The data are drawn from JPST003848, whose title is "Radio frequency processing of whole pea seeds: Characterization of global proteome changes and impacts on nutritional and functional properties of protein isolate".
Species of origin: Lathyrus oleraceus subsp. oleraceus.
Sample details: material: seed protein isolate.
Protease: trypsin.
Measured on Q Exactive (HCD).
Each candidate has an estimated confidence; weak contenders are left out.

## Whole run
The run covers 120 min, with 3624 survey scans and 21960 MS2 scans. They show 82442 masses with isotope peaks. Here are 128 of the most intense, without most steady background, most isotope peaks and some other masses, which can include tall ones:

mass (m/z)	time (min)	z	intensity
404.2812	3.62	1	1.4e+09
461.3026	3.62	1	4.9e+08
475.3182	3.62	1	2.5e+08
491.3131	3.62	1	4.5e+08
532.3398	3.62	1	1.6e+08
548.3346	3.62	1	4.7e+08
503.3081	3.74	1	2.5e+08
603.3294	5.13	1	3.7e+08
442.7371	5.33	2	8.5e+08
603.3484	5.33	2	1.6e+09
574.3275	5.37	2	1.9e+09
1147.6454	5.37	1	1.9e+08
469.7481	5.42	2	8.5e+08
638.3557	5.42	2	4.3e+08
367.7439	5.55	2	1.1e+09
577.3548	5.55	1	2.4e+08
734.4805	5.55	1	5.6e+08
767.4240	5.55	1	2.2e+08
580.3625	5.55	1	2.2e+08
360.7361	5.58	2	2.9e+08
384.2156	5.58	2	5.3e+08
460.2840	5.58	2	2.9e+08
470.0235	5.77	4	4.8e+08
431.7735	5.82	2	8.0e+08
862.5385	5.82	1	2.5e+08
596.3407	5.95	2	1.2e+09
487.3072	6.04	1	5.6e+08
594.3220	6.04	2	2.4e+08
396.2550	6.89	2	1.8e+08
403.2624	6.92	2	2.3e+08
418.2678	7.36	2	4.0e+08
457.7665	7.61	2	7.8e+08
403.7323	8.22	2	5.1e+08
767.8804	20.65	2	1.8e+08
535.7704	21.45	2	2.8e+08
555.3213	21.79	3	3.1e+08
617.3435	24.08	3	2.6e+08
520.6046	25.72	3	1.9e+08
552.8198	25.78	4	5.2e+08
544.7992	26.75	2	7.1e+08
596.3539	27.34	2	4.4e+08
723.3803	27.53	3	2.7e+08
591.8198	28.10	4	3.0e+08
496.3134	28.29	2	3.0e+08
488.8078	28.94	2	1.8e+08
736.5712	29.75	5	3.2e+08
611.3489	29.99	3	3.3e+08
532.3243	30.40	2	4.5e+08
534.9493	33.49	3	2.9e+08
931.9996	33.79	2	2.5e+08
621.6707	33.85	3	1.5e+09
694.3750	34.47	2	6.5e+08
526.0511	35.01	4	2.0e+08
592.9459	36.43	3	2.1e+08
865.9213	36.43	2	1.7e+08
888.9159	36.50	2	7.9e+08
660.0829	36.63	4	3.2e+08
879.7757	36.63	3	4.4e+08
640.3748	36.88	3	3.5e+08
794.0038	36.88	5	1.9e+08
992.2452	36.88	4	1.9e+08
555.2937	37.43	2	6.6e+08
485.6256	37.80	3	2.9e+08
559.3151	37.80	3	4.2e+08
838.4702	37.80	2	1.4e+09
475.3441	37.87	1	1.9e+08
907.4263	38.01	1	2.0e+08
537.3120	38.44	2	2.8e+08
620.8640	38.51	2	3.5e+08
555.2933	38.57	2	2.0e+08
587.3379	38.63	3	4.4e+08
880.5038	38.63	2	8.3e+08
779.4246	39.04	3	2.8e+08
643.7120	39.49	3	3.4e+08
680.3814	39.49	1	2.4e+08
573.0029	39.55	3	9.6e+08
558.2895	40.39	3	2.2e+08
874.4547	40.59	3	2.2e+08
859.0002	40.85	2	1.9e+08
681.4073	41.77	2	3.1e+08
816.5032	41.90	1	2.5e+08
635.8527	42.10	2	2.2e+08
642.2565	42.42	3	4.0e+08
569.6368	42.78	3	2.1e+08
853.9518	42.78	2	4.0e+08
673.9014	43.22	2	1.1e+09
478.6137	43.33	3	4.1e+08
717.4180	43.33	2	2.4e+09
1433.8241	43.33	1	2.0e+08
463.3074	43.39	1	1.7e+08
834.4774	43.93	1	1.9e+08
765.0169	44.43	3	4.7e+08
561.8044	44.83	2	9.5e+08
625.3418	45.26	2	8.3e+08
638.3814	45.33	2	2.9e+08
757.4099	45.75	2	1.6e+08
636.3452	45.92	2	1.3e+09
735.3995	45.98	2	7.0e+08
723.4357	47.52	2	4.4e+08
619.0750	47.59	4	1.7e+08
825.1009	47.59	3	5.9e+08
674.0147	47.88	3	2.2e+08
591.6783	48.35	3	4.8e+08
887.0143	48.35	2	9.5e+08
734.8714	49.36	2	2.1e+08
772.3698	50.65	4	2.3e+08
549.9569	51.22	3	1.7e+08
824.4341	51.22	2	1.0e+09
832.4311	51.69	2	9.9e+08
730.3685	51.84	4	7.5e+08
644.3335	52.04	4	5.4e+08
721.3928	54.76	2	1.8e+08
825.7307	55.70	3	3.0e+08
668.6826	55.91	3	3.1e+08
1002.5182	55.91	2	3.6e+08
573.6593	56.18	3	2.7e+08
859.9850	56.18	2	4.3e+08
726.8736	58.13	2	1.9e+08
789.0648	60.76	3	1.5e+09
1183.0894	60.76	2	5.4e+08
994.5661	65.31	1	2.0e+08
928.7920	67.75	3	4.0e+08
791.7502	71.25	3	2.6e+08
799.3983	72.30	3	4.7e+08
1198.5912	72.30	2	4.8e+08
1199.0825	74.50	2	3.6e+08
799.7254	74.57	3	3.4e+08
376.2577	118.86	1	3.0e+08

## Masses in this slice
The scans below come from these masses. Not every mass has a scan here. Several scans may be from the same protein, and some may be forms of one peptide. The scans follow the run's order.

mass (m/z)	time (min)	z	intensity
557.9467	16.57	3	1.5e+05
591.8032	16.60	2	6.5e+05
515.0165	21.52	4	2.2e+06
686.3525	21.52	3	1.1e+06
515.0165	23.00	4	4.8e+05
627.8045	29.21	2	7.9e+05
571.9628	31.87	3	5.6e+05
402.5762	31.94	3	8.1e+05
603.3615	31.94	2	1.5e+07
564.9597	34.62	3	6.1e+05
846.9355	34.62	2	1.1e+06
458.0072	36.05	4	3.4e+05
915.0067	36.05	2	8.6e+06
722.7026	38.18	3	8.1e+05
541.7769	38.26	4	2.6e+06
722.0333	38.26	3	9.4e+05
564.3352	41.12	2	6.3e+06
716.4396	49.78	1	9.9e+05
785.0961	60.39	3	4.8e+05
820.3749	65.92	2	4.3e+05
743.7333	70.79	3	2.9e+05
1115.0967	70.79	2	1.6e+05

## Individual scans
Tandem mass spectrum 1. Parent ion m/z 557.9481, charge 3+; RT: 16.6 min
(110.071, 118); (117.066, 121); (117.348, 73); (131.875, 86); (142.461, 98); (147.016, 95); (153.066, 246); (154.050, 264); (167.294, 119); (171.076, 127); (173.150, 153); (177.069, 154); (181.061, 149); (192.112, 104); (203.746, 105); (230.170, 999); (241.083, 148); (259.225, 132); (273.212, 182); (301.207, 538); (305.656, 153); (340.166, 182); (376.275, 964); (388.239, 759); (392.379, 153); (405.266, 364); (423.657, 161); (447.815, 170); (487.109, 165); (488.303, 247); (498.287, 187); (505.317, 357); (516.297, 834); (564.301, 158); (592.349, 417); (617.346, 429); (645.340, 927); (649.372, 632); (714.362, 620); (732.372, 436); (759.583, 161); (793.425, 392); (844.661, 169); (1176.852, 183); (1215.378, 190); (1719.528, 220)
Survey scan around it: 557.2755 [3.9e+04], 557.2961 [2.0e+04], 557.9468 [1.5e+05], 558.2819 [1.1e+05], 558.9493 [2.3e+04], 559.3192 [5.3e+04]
Interpreted peaks:
376.28,y1 +K[TMT6plex]
505.32,y2 +E
592.35,y3 +S
649.37,y4 +G
793.43,y6 +GS
301.21,b1 +[TMT6plex]-A
388.24,b2 +S
516.30,b3 +Q
645.34,b4 +E
732.37,b5 +S
498.29,b3-H2O
714.36,b5-H2O
273.21,a1
488.30,a3
617.35,a4
230.17,intact tag
Proposed peptide: [TMT6plex]-ASQESM[Oxidation]GSGSEK[TMT6plex]
P(correct): 99%
From: Heat shock 70 kDa protein 8 (KIW84_065475, A0A9D5A9T4)

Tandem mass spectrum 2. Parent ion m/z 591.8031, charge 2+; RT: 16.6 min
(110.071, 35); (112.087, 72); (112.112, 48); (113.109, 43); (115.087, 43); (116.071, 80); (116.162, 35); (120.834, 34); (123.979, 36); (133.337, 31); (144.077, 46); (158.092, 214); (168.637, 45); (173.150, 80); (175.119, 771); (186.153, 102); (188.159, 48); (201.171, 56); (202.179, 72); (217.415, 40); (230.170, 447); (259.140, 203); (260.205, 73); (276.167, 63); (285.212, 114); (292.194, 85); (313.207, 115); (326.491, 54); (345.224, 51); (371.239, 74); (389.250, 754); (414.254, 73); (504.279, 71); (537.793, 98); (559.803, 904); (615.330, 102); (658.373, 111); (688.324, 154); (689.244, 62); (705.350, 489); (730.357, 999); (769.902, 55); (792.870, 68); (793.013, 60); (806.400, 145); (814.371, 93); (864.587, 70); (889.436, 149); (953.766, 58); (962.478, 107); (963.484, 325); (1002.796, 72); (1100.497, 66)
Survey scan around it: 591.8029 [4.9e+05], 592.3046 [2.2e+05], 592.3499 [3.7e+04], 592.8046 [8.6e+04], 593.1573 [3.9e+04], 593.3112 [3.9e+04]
Interpreted peaks:
175.12,y1 +R
276.17,y2 +T
389.25,y3 +L
504.28,y4 +D
705.35,y6 +NS
806.40,y7 +T
158.09,y1-NH3
259.14,y2-NH3
371.24,y3-H2O
688.32,y6-NH3
414.25,b2-CH4SO
615.33,b4-CH4SO
730.36,b5-CH4SO
889.44,b6-H2O
559.80,parent-CH4SO++
112.09,imm(R-NH3)
230.17,intact tag
Proposed peptide: [TMT6plex]-M[Oxidation]TNSDLTR
P(correct): 99%
From: 60S ribosomal protein L4 (KIW84_024256, A0A9D4YIW7)

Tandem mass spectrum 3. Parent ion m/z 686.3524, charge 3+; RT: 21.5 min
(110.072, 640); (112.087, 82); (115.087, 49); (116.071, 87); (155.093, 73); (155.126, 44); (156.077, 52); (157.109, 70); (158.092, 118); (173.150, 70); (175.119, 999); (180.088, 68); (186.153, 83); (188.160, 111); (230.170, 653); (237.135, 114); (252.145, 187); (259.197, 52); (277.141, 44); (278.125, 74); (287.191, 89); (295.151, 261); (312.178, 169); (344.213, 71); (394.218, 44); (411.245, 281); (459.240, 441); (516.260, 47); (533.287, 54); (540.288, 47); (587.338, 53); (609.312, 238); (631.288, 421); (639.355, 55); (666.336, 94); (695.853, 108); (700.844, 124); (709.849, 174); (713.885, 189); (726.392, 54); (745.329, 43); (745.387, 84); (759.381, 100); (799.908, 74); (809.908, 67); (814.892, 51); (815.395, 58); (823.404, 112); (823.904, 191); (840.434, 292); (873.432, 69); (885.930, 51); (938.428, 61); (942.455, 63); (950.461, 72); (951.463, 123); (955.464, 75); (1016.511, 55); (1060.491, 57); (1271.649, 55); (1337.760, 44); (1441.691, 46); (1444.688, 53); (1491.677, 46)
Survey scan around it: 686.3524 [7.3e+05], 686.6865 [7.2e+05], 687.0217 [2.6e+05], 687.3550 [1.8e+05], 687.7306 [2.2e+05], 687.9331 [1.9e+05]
Interpreted peaks:
175.12,y1 +R
312.18,y2 +H
411.25,y3 +V
540.29,y4 +E
639.36,y5 +V
726.39,y6 +S
840.43,y7 +N
955.46,y8 +D
713.89,y10++ +NK[TMT6plex]
799.91,y12++ +GD
885.93,y14++ +GD
287.19,b1 +[TMT6plex]-G
344.21,b2 +G
459.24,b3 +D
516.26,b4 +G
631.29,b5 +D
745.33,b6 +N
609.31,b8++ +K[TMT6plex]D
666.34,b9++ +N
709.85,b10++ +S
759.38,b11++ +V
823.90,b12++ +E
873.43,b13++ +V
157.11,y1-H2O
158.09,y1-NH3
295.15,y2-NH3
394.22,y3-NH3
823.40,y7-NH3
938.43,y8-NH3
700.84,b10-H2O++
814.89,b12-H2O++
815.40,b12-NH3++
259.20,a1
237.14,VH internal
587.34,DNK[TMT6plex] internal
110.07,imm(H)
112.09,imm(R-NH3)
230.17,intact tag
Proposed peptide: [TMT6plex]-GGDGDNK[TMT6plex]DNSVEVHR
P(correct): 99%
From: Small heat shock protein, chloroplastic (HSP21, P09886)

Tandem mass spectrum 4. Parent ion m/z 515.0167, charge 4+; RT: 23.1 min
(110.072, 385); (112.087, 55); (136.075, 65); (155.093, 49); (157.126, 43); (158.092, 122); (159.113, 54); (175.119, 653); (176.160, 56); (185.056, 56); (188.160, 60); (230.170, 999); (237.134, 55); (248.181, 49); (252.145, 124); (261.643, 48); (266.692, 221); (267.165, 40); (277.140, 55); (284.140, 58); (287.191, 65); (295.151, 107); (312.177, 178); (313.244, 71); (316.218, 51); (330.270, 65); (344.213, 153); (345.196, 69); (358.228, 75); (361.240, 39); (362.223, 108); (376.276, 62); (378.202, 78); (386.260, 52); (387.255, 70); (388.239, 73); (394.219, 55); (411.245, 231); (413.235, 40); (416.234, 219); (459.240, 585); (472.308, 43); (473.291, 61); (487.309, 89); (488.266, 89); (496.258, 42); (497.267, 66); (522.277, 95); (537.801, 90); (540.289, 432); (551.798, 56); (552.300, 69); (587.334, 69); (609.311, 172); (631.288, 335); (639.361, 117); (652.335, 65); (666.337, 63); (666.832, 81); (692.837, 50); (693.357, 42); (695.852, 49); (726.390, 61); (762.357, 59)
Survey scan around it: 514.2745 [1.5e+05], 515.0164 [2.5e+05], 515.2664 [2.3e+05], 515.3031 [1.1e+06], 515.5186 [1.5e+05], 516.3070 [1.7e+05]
The same neutral mass as scan 3, in a different charge state, but 2 min later. Recurring here: scan 3's b8++, b9++, y1, y2, y3, y4, y5 and y6.
Interpreted peaks:
175.12,y1 +R
312.18,y2 +H
411.25,y3 +V
540.29,y4 +E
639.36,y5 +V
726.39,y6 +S
287.19,b1 +[TMT6plex]-G
344.21,b2 +G
459.24,b3 +D
631.29,b5 +GD
551.80,b7++ +NK[TMT6plex]
609.31,b8++ +D
666.34,b9++ +N
158.09,y1-NH3
295.15,y2-NH3
394.22,y3-NH3
522.28,y4-H2O
261.64,y4-H2O++
316.22,a2
237.13,VH internal
472.31,NK[TMT6plex] internal
473.29,K[TMT6plex]D internal
587.33,DNK[TMT6plex] internal
110.07,imm(H)
112.09,imm(R-NH3)
230.17,intact tag
552.30,b7++ M+1
666.83,b9++ M+1
Proposed peptide: [TMT6plex]-GGDGDNK[TMT6plex]DNSVEVHR
P(correct): 99%
From: Small heat shock protein, chloroplastic (HSP21, P09886)

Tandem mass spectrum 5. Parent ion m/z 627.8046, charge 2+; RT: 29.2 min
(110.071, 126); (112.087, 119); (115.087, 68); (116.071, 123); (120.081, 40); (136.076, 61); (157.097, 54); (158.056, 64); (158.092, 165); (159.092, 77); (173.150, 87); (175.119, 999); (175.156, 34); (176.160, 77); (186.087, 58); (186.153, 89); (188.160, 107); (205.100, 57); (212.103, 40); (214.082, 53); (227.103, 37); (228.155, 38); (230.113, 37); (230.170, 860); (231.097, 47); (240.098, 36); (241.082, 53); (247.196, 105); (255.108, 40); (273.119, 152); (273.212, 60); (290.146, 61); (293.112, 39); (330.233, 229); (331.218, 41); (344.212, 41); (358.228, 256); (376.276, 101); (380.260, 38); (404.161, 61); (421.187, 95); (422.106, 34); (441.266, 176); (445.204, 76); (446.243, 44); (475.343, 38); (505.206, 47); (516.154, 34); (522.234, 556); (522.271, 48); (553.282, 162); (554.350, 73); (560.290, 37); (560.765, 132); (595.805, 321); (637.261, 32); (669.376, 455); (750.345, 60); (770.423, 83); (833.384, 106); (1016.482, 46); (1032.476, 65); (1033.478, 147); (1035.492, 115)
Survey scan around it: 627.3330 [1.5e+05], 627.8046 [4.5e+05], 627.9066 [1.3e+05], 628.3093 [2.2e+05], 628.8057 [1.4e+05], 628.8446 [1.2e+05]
Interpreted peaks:
175.12,y1 +R
290.15,y2 +D
421.19,y3 +M
522.23,y4 +T
637.26,y5 +D
750.35,y6 +L
358.23,b1 +[TMT6plex]-Q
158.09,y1-NH3
273.12,y2-NH3
404.16,y3-NH3
505.21,y4-NH3
833.38,y7-CH4SO
441.27,b2-CH4SO
554.35,b3-CH4SO
669.38,b4-CH4SO
770.42,b5-CH4SO
330.23,a1
595.81,parent-CH4SO++
112.09,imm(R-NH3)
230.17,intact tag
Proposed peptide: [TMT6plex]-QM[Oxidation]LDTMDR
P(correct): 99%
From: Small heat shock protein, chloroplastic (HSP21, P09886)

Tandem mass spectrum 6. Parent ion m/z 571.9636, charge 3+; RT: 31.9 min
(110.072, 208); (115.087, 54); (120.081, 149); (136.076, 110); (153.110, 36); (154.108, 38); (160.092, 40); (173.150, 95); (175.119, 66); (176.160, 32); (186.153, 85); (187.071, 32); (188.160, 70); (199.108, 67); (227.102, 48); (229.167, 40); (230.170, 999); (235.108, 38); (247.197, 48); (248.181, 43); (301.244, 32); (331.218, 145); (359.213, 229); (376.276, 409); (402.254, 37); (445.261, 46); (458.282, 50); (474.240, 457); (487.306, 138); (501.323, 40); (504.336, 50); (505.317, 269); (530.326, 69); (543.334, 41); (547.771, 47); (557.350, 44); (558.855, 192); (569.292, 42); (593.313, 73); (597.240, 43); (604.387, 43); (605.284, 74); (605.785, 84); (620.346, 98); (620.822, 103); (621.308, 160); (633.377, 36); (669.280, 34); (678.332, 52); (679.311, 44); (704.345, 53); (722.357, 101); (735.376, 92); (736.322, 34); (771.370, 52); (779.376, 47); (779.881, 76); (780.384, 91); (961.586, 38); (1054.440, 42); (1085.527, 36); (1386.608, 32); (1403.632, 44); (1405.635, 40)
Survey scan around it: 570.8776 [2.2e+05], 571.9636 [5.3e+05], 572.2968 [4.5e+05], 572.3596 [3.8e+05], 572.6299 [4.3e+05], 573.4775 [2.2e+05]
Interpreted peaks:
376.28,y1 +K[TMT6plex]
505.32,y2 +E
620.35,y3 +D
735.38,y4 +D
620.82,y8++
678.33,y9++ +D
359.21,b1 +[TMT6plex]-E
474.24,b2 +D
621.31,b3 +F
722.36,b4 +T
547.77,b7++ +TRD
605.28,b8++ +D
487.31,y2-H2O
704.35,b4-H2O
331.22,a1
593.31,a3
120.08,imm(F)
230.17,intact tag
605.79,b8++ M+1
Proposed peptide: [TMT6plex]-EDFTTRDDEK[TMT6plex]
P(correct): 98%
From: Succinate dehydrogenase [ubiquinone] flavoprotein subunit, mitochondrial (KIW84_024632, A0A9D4YG42)

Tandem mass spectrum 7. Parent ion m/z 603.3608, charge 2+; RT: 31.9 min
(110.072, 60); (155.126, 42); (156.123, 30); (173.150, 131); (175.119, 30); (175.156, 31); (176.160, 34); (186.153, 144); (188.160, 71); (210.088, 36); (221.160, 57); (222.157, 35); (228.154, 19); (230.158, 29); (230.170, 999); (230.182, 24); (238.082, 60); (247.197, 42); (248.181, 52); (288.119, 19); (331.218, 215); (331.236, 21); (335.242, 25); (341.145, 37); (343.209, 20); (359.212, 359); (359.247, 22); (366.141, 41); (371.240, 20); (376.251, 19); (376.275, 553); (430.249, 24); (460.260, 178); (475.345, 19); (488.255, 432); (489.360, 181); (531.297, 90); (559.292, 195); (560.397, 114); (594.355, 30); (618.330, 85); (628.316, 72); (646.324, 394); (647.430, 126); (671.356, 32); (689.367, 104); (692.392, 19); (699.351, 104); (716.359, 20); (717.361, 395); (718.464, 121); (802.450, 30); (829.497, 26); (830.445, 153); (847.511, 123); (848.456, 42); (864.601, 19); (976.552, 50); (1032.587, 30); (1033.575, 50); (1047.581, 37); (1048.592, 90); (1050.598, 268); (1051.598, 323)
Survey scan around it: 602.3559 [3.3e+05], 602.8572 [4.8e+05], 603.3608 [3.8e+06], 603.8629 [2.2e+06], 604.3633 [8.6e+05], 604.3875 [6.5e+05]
Interpreted peaks:
376.28,y1 +K[TMT6plex]
489.36,y2 +I
560.40,y3 +A
647.43,y4 +S
718.46,y5 +A
847.51,y6 +E
359.21,b1 +[TMT6plex]-E
488.26,b2 +E
559.29,b3 +A
646.32,b4 +S
717.36,b5 +A
830.45,b6 +I
359.25,y1-NH3
829.50,y6-H2O
628.32,b4-H2O
699.35,b5-H2O
331.22,a1
460.26,a2
531.30,a3
618.33,a4
689.37,a5
802.45,a6
594.36,parent-H2O++
288.12,EAS internal
230.17,intact tag
Proposed peptide: [TMT6plex]-EEASAIK[TMT6plex]
P(correct): 99%
From: 60S ribosomal protein L4 (KIW84_024256, A0A9D4YIW7)

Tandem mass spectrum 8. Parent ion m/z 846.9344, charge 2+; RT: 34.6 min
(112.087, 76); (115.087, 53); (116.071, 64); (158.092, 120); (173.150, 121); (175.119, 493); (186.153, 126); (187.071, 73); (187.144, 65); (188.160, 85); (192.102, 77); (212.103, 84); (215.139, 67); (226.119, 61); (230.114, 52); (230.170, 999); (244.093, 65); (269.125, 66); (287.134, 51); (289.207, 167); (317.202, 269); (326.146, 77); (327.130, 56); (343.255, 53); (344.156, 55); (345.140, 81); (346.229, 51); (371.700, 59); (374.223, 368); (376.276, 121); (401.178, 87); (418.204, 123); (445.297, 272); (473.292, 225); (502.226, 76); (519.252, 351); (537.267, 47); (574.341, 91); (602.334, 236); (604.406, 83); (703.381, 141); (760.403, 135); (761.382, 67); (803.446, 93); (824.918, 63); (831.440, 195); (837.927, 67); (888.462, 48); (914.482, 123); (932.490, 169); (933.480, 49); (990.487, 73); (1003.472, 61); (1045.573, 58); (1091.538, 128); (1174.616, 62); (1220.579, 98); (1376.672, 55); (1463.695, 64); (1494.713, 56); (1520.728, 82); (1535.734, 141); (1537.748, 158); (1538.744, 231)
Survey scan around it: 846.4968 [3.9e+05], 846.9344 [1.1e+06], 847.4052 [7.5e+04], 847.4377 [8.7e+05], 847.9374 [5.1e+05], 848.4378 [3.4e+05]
Interpreted peaks:
175.12,y1 +R
418.20,y4 +GGE
519.25,y5 +T
761.38,y7 +LE
990.49,y10 +GAT
1091.54,y11 +T
1220.58,y12 +E
1376.67,y14 +GV
317.20,b1 +[TMT6plex]-S
374.22,b2 +G
473.29,b3 +V
602.33,b4 +E
703.38,b5 +T
760.40,b6 +G
831.44,b7 +A
932.49,b8 +T
1045.57,b9 +L
1174.62,b10 +E
158.09,y1-NH3
287.13,y2-NH3
344.16,y3-NH3
401.18,y4-NH3
502.23,y5-NH3
537.27,y11-H2O++
914.48,b8-H2O
289.21,a1
346.23,a2
445.30,a3
574.34,a4
803.45,a7
837.93,parent-H2O++
187.07,GE internal
187.14,TL-CO internal
212.10,TGA-H2O internal
215.14,TL internal
230.11,TGA internal
244.09,GGE internal
345.14,ETGG internal
112.09,imm(R-NH3)
230.17,intact tag
Proposed peptide: [TMT6plex]-SGVETGATLETGGER
P(correct): 99%
From: aldehyde dehydrogenase (NAD(+)) (KIW84_043710, A0A9D5APG0)

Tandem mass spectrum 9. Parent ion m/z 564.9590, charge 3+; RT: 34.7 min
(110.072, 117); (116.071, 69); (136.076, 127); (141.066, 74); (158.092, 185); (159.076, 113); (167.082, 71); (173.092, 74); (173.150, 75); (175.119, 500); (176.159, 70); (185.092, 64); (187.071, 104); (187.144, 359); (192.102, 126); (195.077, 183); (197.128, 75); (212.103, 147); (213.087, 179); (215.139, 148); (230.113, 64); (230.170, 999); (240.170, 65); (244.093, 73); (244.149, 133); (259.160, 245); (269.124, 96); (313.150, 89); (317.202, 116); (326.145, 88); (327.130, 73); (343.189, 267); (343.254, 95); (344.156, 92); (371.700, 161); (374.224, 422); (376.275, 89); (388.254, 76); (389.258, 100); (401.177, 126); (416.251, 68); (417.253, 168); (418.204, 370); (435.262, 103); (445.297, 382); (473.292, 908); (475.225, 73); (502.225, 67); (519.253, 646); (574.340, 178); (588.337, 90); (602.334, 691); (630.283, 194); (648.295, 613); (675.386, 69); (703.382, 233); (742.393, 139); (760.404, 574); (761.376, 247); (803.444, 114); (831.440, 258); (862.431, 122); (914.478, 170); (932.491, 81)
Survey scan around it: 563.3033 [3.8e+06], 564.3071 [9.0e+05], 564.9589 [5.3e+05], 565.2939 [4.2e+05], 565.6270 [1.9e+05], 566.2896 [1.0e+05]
The same neutral mass as scan 8, at another charge and at about the same time. Shared peaks include that scan's b5, b6, b7, b8, y1, y4, y5 and y7.
Interpreted peaks:
175.12,y1 +R
418.20,y4 +GGE
519.25,y5 +T
648.30,y6 +E
761.38,y7 +L
862.43,y8 +T
317.20,b1 +[TMT6plex]-S
374.22,b2 +G
473.29,b3 +V
602.33,b4 +E
703.38,b5 +T
760.40,b6 +G
831.44,b7 +A
932.49,b8 +T
158.09,y1-NH3
344.16,y3-NH3
401.18,y4-NH3
502.23,y5-NH3
630.28,y6-H2O
742.39,b6-H2O
914.48,b8-H2O
445.30,a3
574.34,a4
675.39,a5
803.44,a7
141.07,TG-H2O internal
159.08,TG internal
173.09,AT internal
187.07,GE internal
187.14,TL-CO internal
197.13,TL-H2O internal
212.10,TGA-H2O internal
215.14,TL internal
230.11,TGA internal
244.09,GGE internal
230.17,intact tag
Proposed peptide: [TMT6plex]-SGVETGATLETGGER
P(correct): 99%
From: aldehyde dehydrogenase (NAD(+)) (KIW84_043710, A0A9D5APG0)

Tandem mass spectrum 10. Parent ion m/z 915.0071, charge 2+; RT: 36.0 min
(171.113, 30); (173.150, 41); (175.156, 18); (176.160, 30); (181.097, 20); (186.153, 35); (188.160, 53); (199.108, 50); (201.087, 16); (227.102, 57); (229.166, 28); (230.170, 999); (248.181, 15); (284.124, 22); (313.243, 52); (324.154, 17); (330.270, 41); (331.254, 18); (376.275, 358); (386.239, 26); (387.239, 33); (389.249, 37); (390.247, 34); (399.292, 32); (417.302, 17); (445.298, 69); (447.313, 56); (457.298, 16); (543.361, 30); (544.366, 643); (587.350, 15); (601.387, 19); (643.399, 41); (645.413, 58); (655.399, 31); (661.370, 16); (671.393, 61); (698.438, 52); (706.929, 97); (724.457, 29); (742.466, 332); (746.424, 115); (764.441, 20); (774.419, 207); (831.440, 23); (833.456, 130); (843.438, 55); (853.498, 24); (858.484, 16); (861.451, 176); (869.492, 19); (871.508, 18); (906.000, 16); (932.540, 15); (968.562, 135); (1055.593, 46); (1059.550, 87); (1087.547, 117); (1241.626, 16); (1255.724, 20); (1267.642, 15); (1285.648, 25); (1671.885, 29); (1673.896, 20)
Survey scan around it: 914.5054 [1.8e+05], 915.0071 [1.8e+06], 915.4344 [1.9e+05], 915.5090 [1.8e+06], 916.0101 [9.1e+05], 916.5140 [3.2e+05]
Interpreted peaks:
376.28,y1 +K[TMT6plex]
447.31,y2 +A
544.37,y3 +P
645.41,y4 +T
742.47,y5 +P
871.51,y6 +E
968.56,y7 +P
1055.59,y8 +S
706.93,y9++ +K[TMT6plex]
764.44,y10++ +D
858.48,y12++ +ST
201.09,b2 +[Acetyl]-AS
774.42,b5 +TDK[TMT6plex]
861.45,b6 +S
1087.55,b8 +PE
1285.65,b10 +PT
724.46,y5-H2O
853.50,y6-H2O
284.12,b3-H2O
843.44,b6-H2O
1267.64,b10-H2O
746.42,a5
833.46,a6
1059.55,a8
906.00,parent-H2O++
171.11,PT-CO internal
181.10,PT-H2O internal
199.11,PT internal
227.10,PE internal
324.15,PEP internal
417.30,K[TMT6plex]S-CO internal
445.30,K[TMT6plex]S internal
661.37,STDK[TMT6plex] internal
671.39,K[TMT6plex]SPE internal
230.17,intact tag
Proposed peptide: [Acetyl]-ASTDK[TMT6plex]SPEPTPAK[TMT6plex]
P(correct): 99%
From: Oil body-associated protein 2A (KIW84_015179, A0A9D5BQ22)

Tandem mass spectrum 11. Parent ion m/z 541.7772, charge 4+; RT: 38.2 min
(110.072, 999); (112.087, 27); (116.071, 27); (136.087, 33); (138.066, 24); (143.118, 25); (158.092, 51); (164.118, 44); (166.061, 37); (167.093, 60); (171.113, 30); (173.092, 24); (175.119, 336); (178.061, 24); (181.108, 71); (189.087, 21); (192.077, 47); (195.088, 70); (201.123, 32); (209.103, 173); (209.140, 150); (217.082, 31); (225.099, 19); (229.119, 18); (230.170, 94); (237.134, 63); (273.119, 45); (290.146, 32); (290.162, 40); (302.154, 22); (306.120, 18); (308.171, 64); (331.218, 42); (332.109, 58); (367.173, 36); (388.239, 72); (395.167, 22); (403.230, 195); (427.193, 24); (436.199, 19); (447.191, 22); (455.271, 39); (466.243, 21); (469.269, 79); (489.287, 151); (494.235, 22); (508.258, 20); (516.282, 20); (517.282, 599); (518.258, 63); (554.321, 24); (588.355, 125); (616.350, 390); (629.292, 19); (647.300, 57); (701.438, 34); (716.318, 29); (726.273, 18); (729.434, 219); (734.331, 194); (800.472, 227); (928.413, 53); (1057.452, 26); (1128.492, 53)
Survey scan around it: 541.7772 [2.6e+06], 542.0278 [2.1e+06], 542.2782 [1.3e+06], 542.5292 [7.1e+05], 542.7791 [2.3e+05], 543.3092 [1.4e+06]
Interpreted peaks:
175.12,y1 +R
290.15,y2 +D
403.23,y3 +I
518.26,y4 +D
647.30,y5 +E
734.33,y6 +S
436.20,y7++ +H
928.41,y8 +G
1057.45,y9 +E
1128.49,y10 +A
331.22,b1 +[TMT6plex]-T
388.24,b2 +G
517.28,b3 +E
616.35,b4 +V
729.43,b5 +I
800.47,b6 +A
469.27,b7++ +H
554.32,b9++ +VA
158.09,y1-NH3
273.12,y2-NH3
629.29,y5-H2O
716.32,y6-H2O
427.19,y7-H2O++
489.29,a3
588.36,a4
701.44,a5
143.12,VA-CO internal
167.09,GH-CO internal
171.11,VA internal
181.11,AH-CO internal
189.09,SE-CO internal
195.09,GH internal
201.12,EV-CO internal
209.10,AH internal
209.14,HV-CO internal
217.08,SE internal
225.10,HS internal
229.12,EV internal
237.13,HV internal
308.17,AHV internal
332.11,SED internal
395.17,AEGH internal
110.07,imm(H)
112.09,imm(R-NH3)
230.17,intact tag
Proposed peptide: [TMT6plex]-TGEVIAHVAEGHSEDIDR
P(correct): 99%
From: aldehyde dehydrogenase (NAD(+)) (KIW84_043710, A0A9D5APG0)

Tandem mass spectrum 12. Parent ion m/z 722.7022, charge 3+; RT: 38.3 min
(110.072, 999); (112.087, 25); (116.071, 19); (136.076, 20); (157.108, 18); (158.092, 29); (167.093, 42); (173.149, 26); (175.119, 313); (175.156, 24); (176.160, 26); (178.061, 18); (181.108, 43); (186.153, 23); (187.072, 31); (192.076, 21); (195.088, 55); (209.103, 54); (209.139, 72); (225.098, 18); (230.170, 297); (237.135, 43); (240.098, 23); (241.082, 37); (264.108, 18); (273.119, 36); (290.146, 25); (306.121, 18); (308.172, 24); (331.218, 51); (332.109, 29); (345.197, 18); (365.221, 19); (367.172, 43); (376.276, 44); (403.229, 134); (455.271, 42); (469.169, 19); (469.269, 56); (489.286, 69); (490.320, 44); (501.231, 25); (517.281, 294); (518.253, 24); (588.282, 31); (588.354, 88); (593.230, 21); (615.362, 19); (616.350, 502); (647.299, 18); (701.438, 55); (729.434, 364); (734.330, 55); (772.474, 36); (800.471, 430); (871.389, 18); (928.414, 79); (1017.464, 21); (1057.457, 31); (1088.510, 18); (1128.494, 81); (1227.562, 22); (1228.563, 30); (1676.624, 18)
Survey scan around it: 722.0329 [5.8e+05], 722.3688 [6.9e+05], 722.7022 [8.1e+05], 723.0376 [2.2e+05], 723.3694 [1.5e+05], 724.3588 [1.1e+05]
Interpreted peaks:
175.12,y1 +R
290.15,y2 +D
403.23,y3 +I
518.25,y4 +D
647.30,y5 +E
734.33,y6 +S
871.39,y7 +H
928.41,y8 +G
1057.46,y9 +E
1128.49,y10 +A
1227.56,y11 +V
331.22,b1 +[TMT6plex]-T
517.28,b3 +GE
616.35,b4 +V
729.43,b5 +I
800.47,b6 +A
469.27,b7++ +H
157.11,y1-H2O
158.09,y1-NH3
273.12,y2-NH3
501.23,y4-NH3
489.29,a3
588.35,a4
701.44,a5
772.47,a6
167.09,GH-CO internal
181.11,AH-CO internal
187.07,GE internal
195.09,GH internal
209.10,AH internal
209.14,HV-CO internal
225.10,HS internal
237.14,HV internal
308.17,AHV internal
332.11,SED internal
469.17,HSED internal
110.07,imm(H)
112.09,imm(R-NH3)
230.17,intact tag
1228.56,y11 M+1
Proposed peptide: [TMT6plex]-TGEVIAHVAEGHSEDIDR selected as M+2
P(correct): 99%
From: aldehyde dehydrogenase (NAD(+)) (KIW84_043710, A0A9D5APG0)

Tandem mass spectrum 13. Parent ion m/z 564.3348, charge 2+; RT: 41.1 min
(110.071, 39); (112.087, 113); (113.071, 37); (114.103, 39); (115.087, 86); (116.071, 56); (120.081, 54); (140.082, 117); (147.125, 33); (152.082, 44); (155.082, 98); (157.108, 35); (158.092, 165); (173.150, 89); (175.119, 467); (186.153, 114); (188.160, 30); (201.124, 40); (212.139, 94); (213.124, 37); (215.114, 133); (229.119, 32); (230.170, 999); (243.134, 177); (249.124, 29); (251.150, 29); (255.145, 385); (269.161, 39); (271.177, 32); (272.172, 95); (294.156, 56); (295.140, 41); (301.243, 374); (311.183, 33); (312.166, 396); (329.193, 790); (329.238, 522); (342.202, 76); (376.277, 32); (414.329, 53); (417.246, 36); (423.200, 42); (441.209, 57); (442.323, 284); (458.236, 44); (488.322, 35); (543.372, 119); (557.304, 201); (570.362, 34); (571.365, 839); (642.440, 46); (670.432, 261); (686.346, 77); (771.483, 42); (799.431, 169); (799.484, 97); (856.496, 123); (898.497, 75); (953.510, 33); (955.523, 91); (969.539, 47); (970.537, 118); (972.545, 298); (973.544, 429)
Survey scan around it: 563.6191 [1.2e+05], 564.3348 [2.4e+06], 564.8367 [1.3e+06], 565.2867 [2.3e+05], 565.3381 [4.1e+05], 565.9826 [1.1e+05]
Interpreted peaks:
175.12,y1 +R
272.17,y2 +P
329.19,y3 +G
458.24,y4 +E
557.30,y5 +V
686.35,y6 +E
799.43,y7 +I
329.24,b1 +[TMT6plex]-V
442.32,b2 +I
571.37,b3 +E
670.43,b4 +V
856.50,b6 +EG
157.11,y1-H2O
158.09,y1-NH3
255.15,y2-NH3
311.18,y3-H2O
312.17,y3-NH3
441.21,y4-NH3
301.24,a1
414.33,a2
543.37,a3
642.44,a4
155.08,GP internal
201.12,EV-CO internal
229.12,EV internal
243.13,IE internal
342.20,IEV internal
112.09,imm(R-NH3)
230.17,intact tag
Proposed peptide: [TMT6plex]-VIEVEGPR
P(correct): 99%
From: Large ribosomal subunit protein uL6 (RPL9, P30707)

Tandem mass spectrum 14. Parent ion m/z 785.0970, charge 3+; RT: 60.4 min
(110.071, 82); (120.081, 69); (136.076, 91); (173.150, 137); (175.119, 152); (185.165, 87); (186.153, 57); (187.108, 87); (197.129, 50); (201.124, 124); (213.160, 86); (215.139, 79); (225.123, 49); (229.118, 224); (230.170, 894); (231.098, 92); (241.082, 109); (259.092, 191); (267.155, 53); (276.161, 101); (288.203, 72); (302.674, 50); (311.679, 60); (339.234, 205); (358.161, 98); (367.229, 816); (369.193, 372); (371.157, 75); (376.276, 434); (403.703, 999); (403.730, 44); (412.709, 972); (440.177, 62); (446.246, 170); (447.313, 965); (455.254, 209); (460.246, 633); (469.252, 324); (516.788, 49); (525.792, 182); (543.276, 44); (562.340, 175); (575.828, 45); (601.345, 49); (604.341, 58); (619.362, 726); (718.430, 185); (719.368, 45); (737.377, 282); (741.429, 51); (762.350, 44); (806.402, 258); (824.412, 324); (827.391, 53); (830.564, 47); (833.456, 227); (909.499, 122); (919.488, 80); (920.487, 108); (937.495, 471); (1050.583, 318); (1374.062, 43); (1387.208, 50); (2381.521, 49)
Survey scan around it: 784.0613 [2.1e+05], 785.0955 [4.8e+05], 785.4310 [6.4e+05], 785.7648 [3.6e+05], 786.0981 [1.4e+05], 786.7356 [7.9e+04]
Interpreted peaks:
376.28,y1 +K[TMT6plex]
447.31,y2 +A
562.34,y3 +D
619.36,y4 +G
718.43,y5 +V
833.46,y6 +D
367.23,b1 +[TMT6plex]-H
276.16,b3++ +PS
311.68,b4++ +A
737.38,b5 +D
369.19,b5++
824.41,b6 +S
412.71,b6++
937.50,b7 +L
469.25,b7++
1050.58,b8 +L
525.79,b8++
601.35,y4-H2O
267.16,b3-H2O++
604.34,b4-H2O
302.67,b4-H2O++
719.37,b5-H2O
806.40,b6-H2O
403.70,b6-H2O++
919.49,b7-H2O
460.25,b7-H2O++
516.79,b8-H2O++
339.23,a1
909.50,a7
185.17,LV-CO internal
201.12,SL internal
213.16,LV internal
229.12,VE internal
231.10,EE-CO internal
241.08,EE-H2O internal
259.09,EE internal
358.16,VEE internal
371.16,PSAD internal
110.07,imm(H)
230.17,intact tag
Proposed peptide: [TMT6plex]-HPSADSLLVEEIDVGDAK[TMT6plex]
P(correct): 99%
From: tRNA-binding domain-containing protein (KIW84_052162, A0A9D4WPD3)

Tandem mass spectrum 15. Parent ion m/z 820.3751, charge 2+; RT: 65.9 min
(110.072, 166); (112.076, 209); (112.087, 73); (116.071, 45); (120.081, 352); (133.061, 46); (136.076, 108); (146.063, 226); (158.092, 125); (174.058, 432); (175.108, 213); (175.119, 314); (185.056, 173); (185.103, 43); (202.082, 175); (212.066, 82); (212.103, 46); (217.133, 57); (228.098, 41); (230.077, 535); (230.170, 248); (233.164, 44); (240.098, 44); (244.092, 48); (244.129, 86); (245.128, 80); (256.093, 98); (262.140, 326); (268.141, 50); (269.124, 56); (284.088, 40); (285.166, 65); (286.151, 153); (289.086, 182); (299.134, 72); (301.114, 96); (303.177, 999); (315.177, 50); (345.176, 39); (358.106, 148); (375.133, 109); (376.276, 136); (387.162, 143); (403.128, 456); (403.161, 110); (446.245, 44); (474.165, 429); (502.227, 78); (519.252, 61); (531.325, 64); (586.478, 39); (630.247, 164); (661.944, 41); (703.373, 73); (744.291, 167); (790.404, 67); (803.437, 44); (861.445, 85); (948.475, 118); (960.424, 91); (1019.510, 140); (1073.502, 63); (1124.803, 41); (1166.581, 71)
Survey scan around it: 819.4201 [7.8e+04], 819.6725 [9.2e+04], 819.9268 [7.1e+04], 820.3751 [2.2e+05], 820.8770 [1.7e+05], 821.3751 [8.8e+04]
Interpreted peaks:
175.12,y1 +R
303.18,y2 +Q
519.25,y4 +TD
703.37,y6 +AI
790.40,y7 +S
861.45,y8 +A
948.48,y9 +S
1019.51,y10 +A
1166.58,y11 +F
174.06,b1 +[Acetyl]-M
289.09,b2 +D
403.13,b3 +N
474.17,b4 +A
158.09,y1-NH3
285.17,y2-H2O
286.15,y2-NH3
502.23,y4-NH3
146.06,a1
375.13,a3
202.08,DN-CO internal
230.08,DN internal
244.09,DQ internal
301.11,DNA internal
112.09,imm(R-NH3)
120.08,imm(F)
Proposed peptide: [Acetyl]-MDNAFASASAITDQR
P(correct): 99%
From: COP9 signalosome complex subunit 4 (KIW84_074812, A0A9D4VTR6)

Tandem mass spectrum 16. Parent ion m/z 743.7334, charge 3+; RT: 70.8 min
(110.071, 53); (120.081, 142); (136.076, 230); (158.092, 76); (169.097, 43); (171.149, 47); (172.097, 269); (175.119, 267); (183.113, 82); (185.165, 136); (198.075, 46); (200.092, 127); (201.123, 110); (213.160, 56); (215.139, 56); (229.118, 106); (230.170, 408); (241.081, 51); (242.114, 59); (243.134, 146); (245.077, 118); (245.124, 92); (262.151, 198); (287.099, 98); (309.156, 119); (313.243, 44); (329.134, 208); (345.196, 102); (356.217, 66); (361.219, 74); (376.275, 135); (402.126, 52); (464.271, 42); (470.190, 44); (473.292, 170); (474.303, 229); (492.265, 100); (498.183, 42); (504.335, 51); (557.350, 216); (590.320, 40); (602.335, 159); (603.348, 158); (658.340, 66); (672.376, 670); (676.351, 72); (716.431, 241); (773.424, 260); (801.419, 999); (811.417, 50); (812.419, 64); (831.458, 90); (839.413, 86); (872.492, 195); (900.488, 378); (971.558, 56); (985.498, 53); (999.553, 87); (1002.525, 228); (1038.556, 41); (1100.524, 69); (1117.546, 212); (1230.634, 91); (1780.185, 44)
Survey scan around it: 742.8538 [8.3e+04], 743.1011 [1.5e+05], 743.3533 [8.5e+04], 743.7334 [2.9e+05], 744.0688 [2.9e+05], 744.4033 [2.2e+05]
Interpreted peaks:
175.12,y1 +R
262.15,y2 +S
361.22,y3 +V
474.30,y4 +L
603.35,y5 +E
716.43,y6 +I
831.46,y7 +D
1002.53,y9 +GN
1117.55,y10 +D
1230.63,y11 +L
557.35,b2 +[TMT6plex]-VK[Succinyl]
672.38,b3 +D
801.42,b4 +E
900.49,b5 +V
999.55,b6 +V
158.09,y1-NH3
245.12,y2-NH3
985.50,y9-NH3
1100.52,y10-NH3
773.42,a4
872.49,a5
971.56,a6
185.17,VL-CO internal
201.12,EV-CO internal
213.16,VL internal
215.14,IE-CO internal
229.12,EV internal
243.13,IE internal
245.08,DE internal
287.10,DGN internal
356.22,IEL internal
402.13,DGND internal
230.17,intact tag
Proposed peptide: [TMT6plex]-VK[Succinyl]DEVVLDGNDIELVSR
P(correct): 90%
From: Large ribosomal subunit protein uL6 (RPL9, P30707)

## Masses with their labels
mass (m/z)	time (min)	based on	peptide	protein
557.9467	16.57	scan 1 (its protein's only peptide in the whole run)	[TMT6plex]-ASQESM[Oxidation]GSGSEK[TMT6plex]	Heat shock 70 kDa protein 8 (A0A9D5A9T4) (rests on one peptide)
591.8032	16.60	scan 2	[TMT6plex]-M[Oxidation]TNSDLTR	60S ribosomal protein L4 (A0A9D4YIW7)
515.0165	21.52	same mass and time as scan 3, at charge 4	[TMT6plex]-GGDGDNK[TMT6plex]DNSVEVHR	HSP21
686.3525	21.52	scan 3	[TMT6plex]-GGDGDNK[TMT6plex]DNSVEVHR	HSP21
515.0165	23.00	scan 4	[TMT6plex]-GGDGDNK[TMT6plex]DNSVEVHR	HSP21
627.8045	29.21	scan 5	[TMT6plex]-QM[Oxidation]LDTMDR	HSP21
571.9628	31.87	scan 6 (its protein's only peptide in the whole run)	[TMT6plex]-EDFTTRDDEK[TMT6plex]	Succinate dehydrogenase [ubiquinone] flavoprotein subunit, mitochondrial (A0A9D4YG42) (rests on one peptide)
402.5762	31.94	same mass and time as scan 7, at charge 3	[TMT6plex]-EEASAIK[TMT6plex]	60S ribosomal protein L4 (A0A9D4YIW7)
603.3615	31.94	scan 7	[TMT6plex]-EEASAIK[TMT6plex]	60S ribosomal protein L4 (A0A9D4YIW7)
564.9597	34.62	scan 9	[TMT6plex]-SGVETGATLETGGER	aldehyde dehydrogenase (NAD(+)) (A0A9D5APG0)
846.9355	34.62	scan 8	[TMT6plex]-SGVETGATLETGGER	aldehyde dehydrogenase (NAD(+)) (A0A9D5APG0)
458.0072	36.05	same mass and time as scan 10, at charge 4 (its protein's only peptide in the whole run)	[Acetyl]-ASTDK[TMT6plex]SPEPTPAK[TMT6plex]	Oil body-associated protein 2A (A0A9D5BQ22) (rests on one peptide)
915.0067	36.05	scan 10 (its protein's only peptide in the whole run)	[Acetyl]-ASTDK[TMT6plex]SPEPTPAK[TMT6plex]	Oil body-associated protein 2A (A0A9D5BQ22) (rests on one peptide)
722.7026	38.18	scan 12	[TMT6plex]-TGEVIAHVAEGHSEDIDR selected as M+2	aldehyde dehydrogenase (NAD(+)) (A0A9D5APG0)
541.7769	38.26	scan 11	[TMT6plex]-TGEVIAHVAEGHSEDIDR	aldehyde dehydrogenase (NAD(+)) (A0A9D5APG0)
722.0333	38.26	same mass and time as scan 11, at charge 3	[TMT6plex]-TGEVIAHVAEGHSEDIDR	aldehyde dehydrogenase (NAD(+)) (A0A9D5APG0)
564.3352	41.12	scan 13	[TMT6plex]-VIEVEGPR	RPL9
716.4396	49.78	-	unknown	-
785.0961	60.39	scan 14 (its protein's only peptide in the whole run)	[TMT6plex]-HPSADSLLVEEIDVGDAK[TMT6plex]	tRNA-binding domain-containing protein (A0A9D4WPD3) (rests on one peptide)
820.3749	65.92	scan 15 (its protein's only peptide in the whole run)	[Acetyl]-MDNAFASASAITDQR	COP9 signalosome complex subunit 4 (A0A9D4VTR6) (rests on one peptide)
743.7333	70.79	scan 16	[TMT6plex]-VK[Succinyl]DEVVLDGNDIELVSR	RPL9
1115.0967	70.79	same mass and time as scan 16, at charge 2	[TMT6plex]-VK[Succinyl]DEVVLDGNDIELVSR	RPL9

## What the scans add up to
- Scans 2 and 7: 2 peptides of 60S ribosomal protein L4 (KIW84_024256, A0A9D4YIW7). These scans cover residues 290-297 and 370-376 of its 406 residues.
- Scans 3, 4 and 5: 2 peptides of Small heat shock protein, chloroplastic (HSP21, P09886). These scans cover residues 52-66 and 104-111 of its 232 residues.
- Scans 8, 9, 11 and 12: 2 peptides of aldehyde dehydrogenase (NAD(+)) (KIW84_043710, A0A9D5APG0). These scans cover residues 85-102 and 399-413 of its 541 residues.
- Scans 13 and 16: 2 peptides of Large ribosomal subunit protein uL6 (RPL9, P30707). These scans cover residues 24-31 and 142-158 of its 193 residues.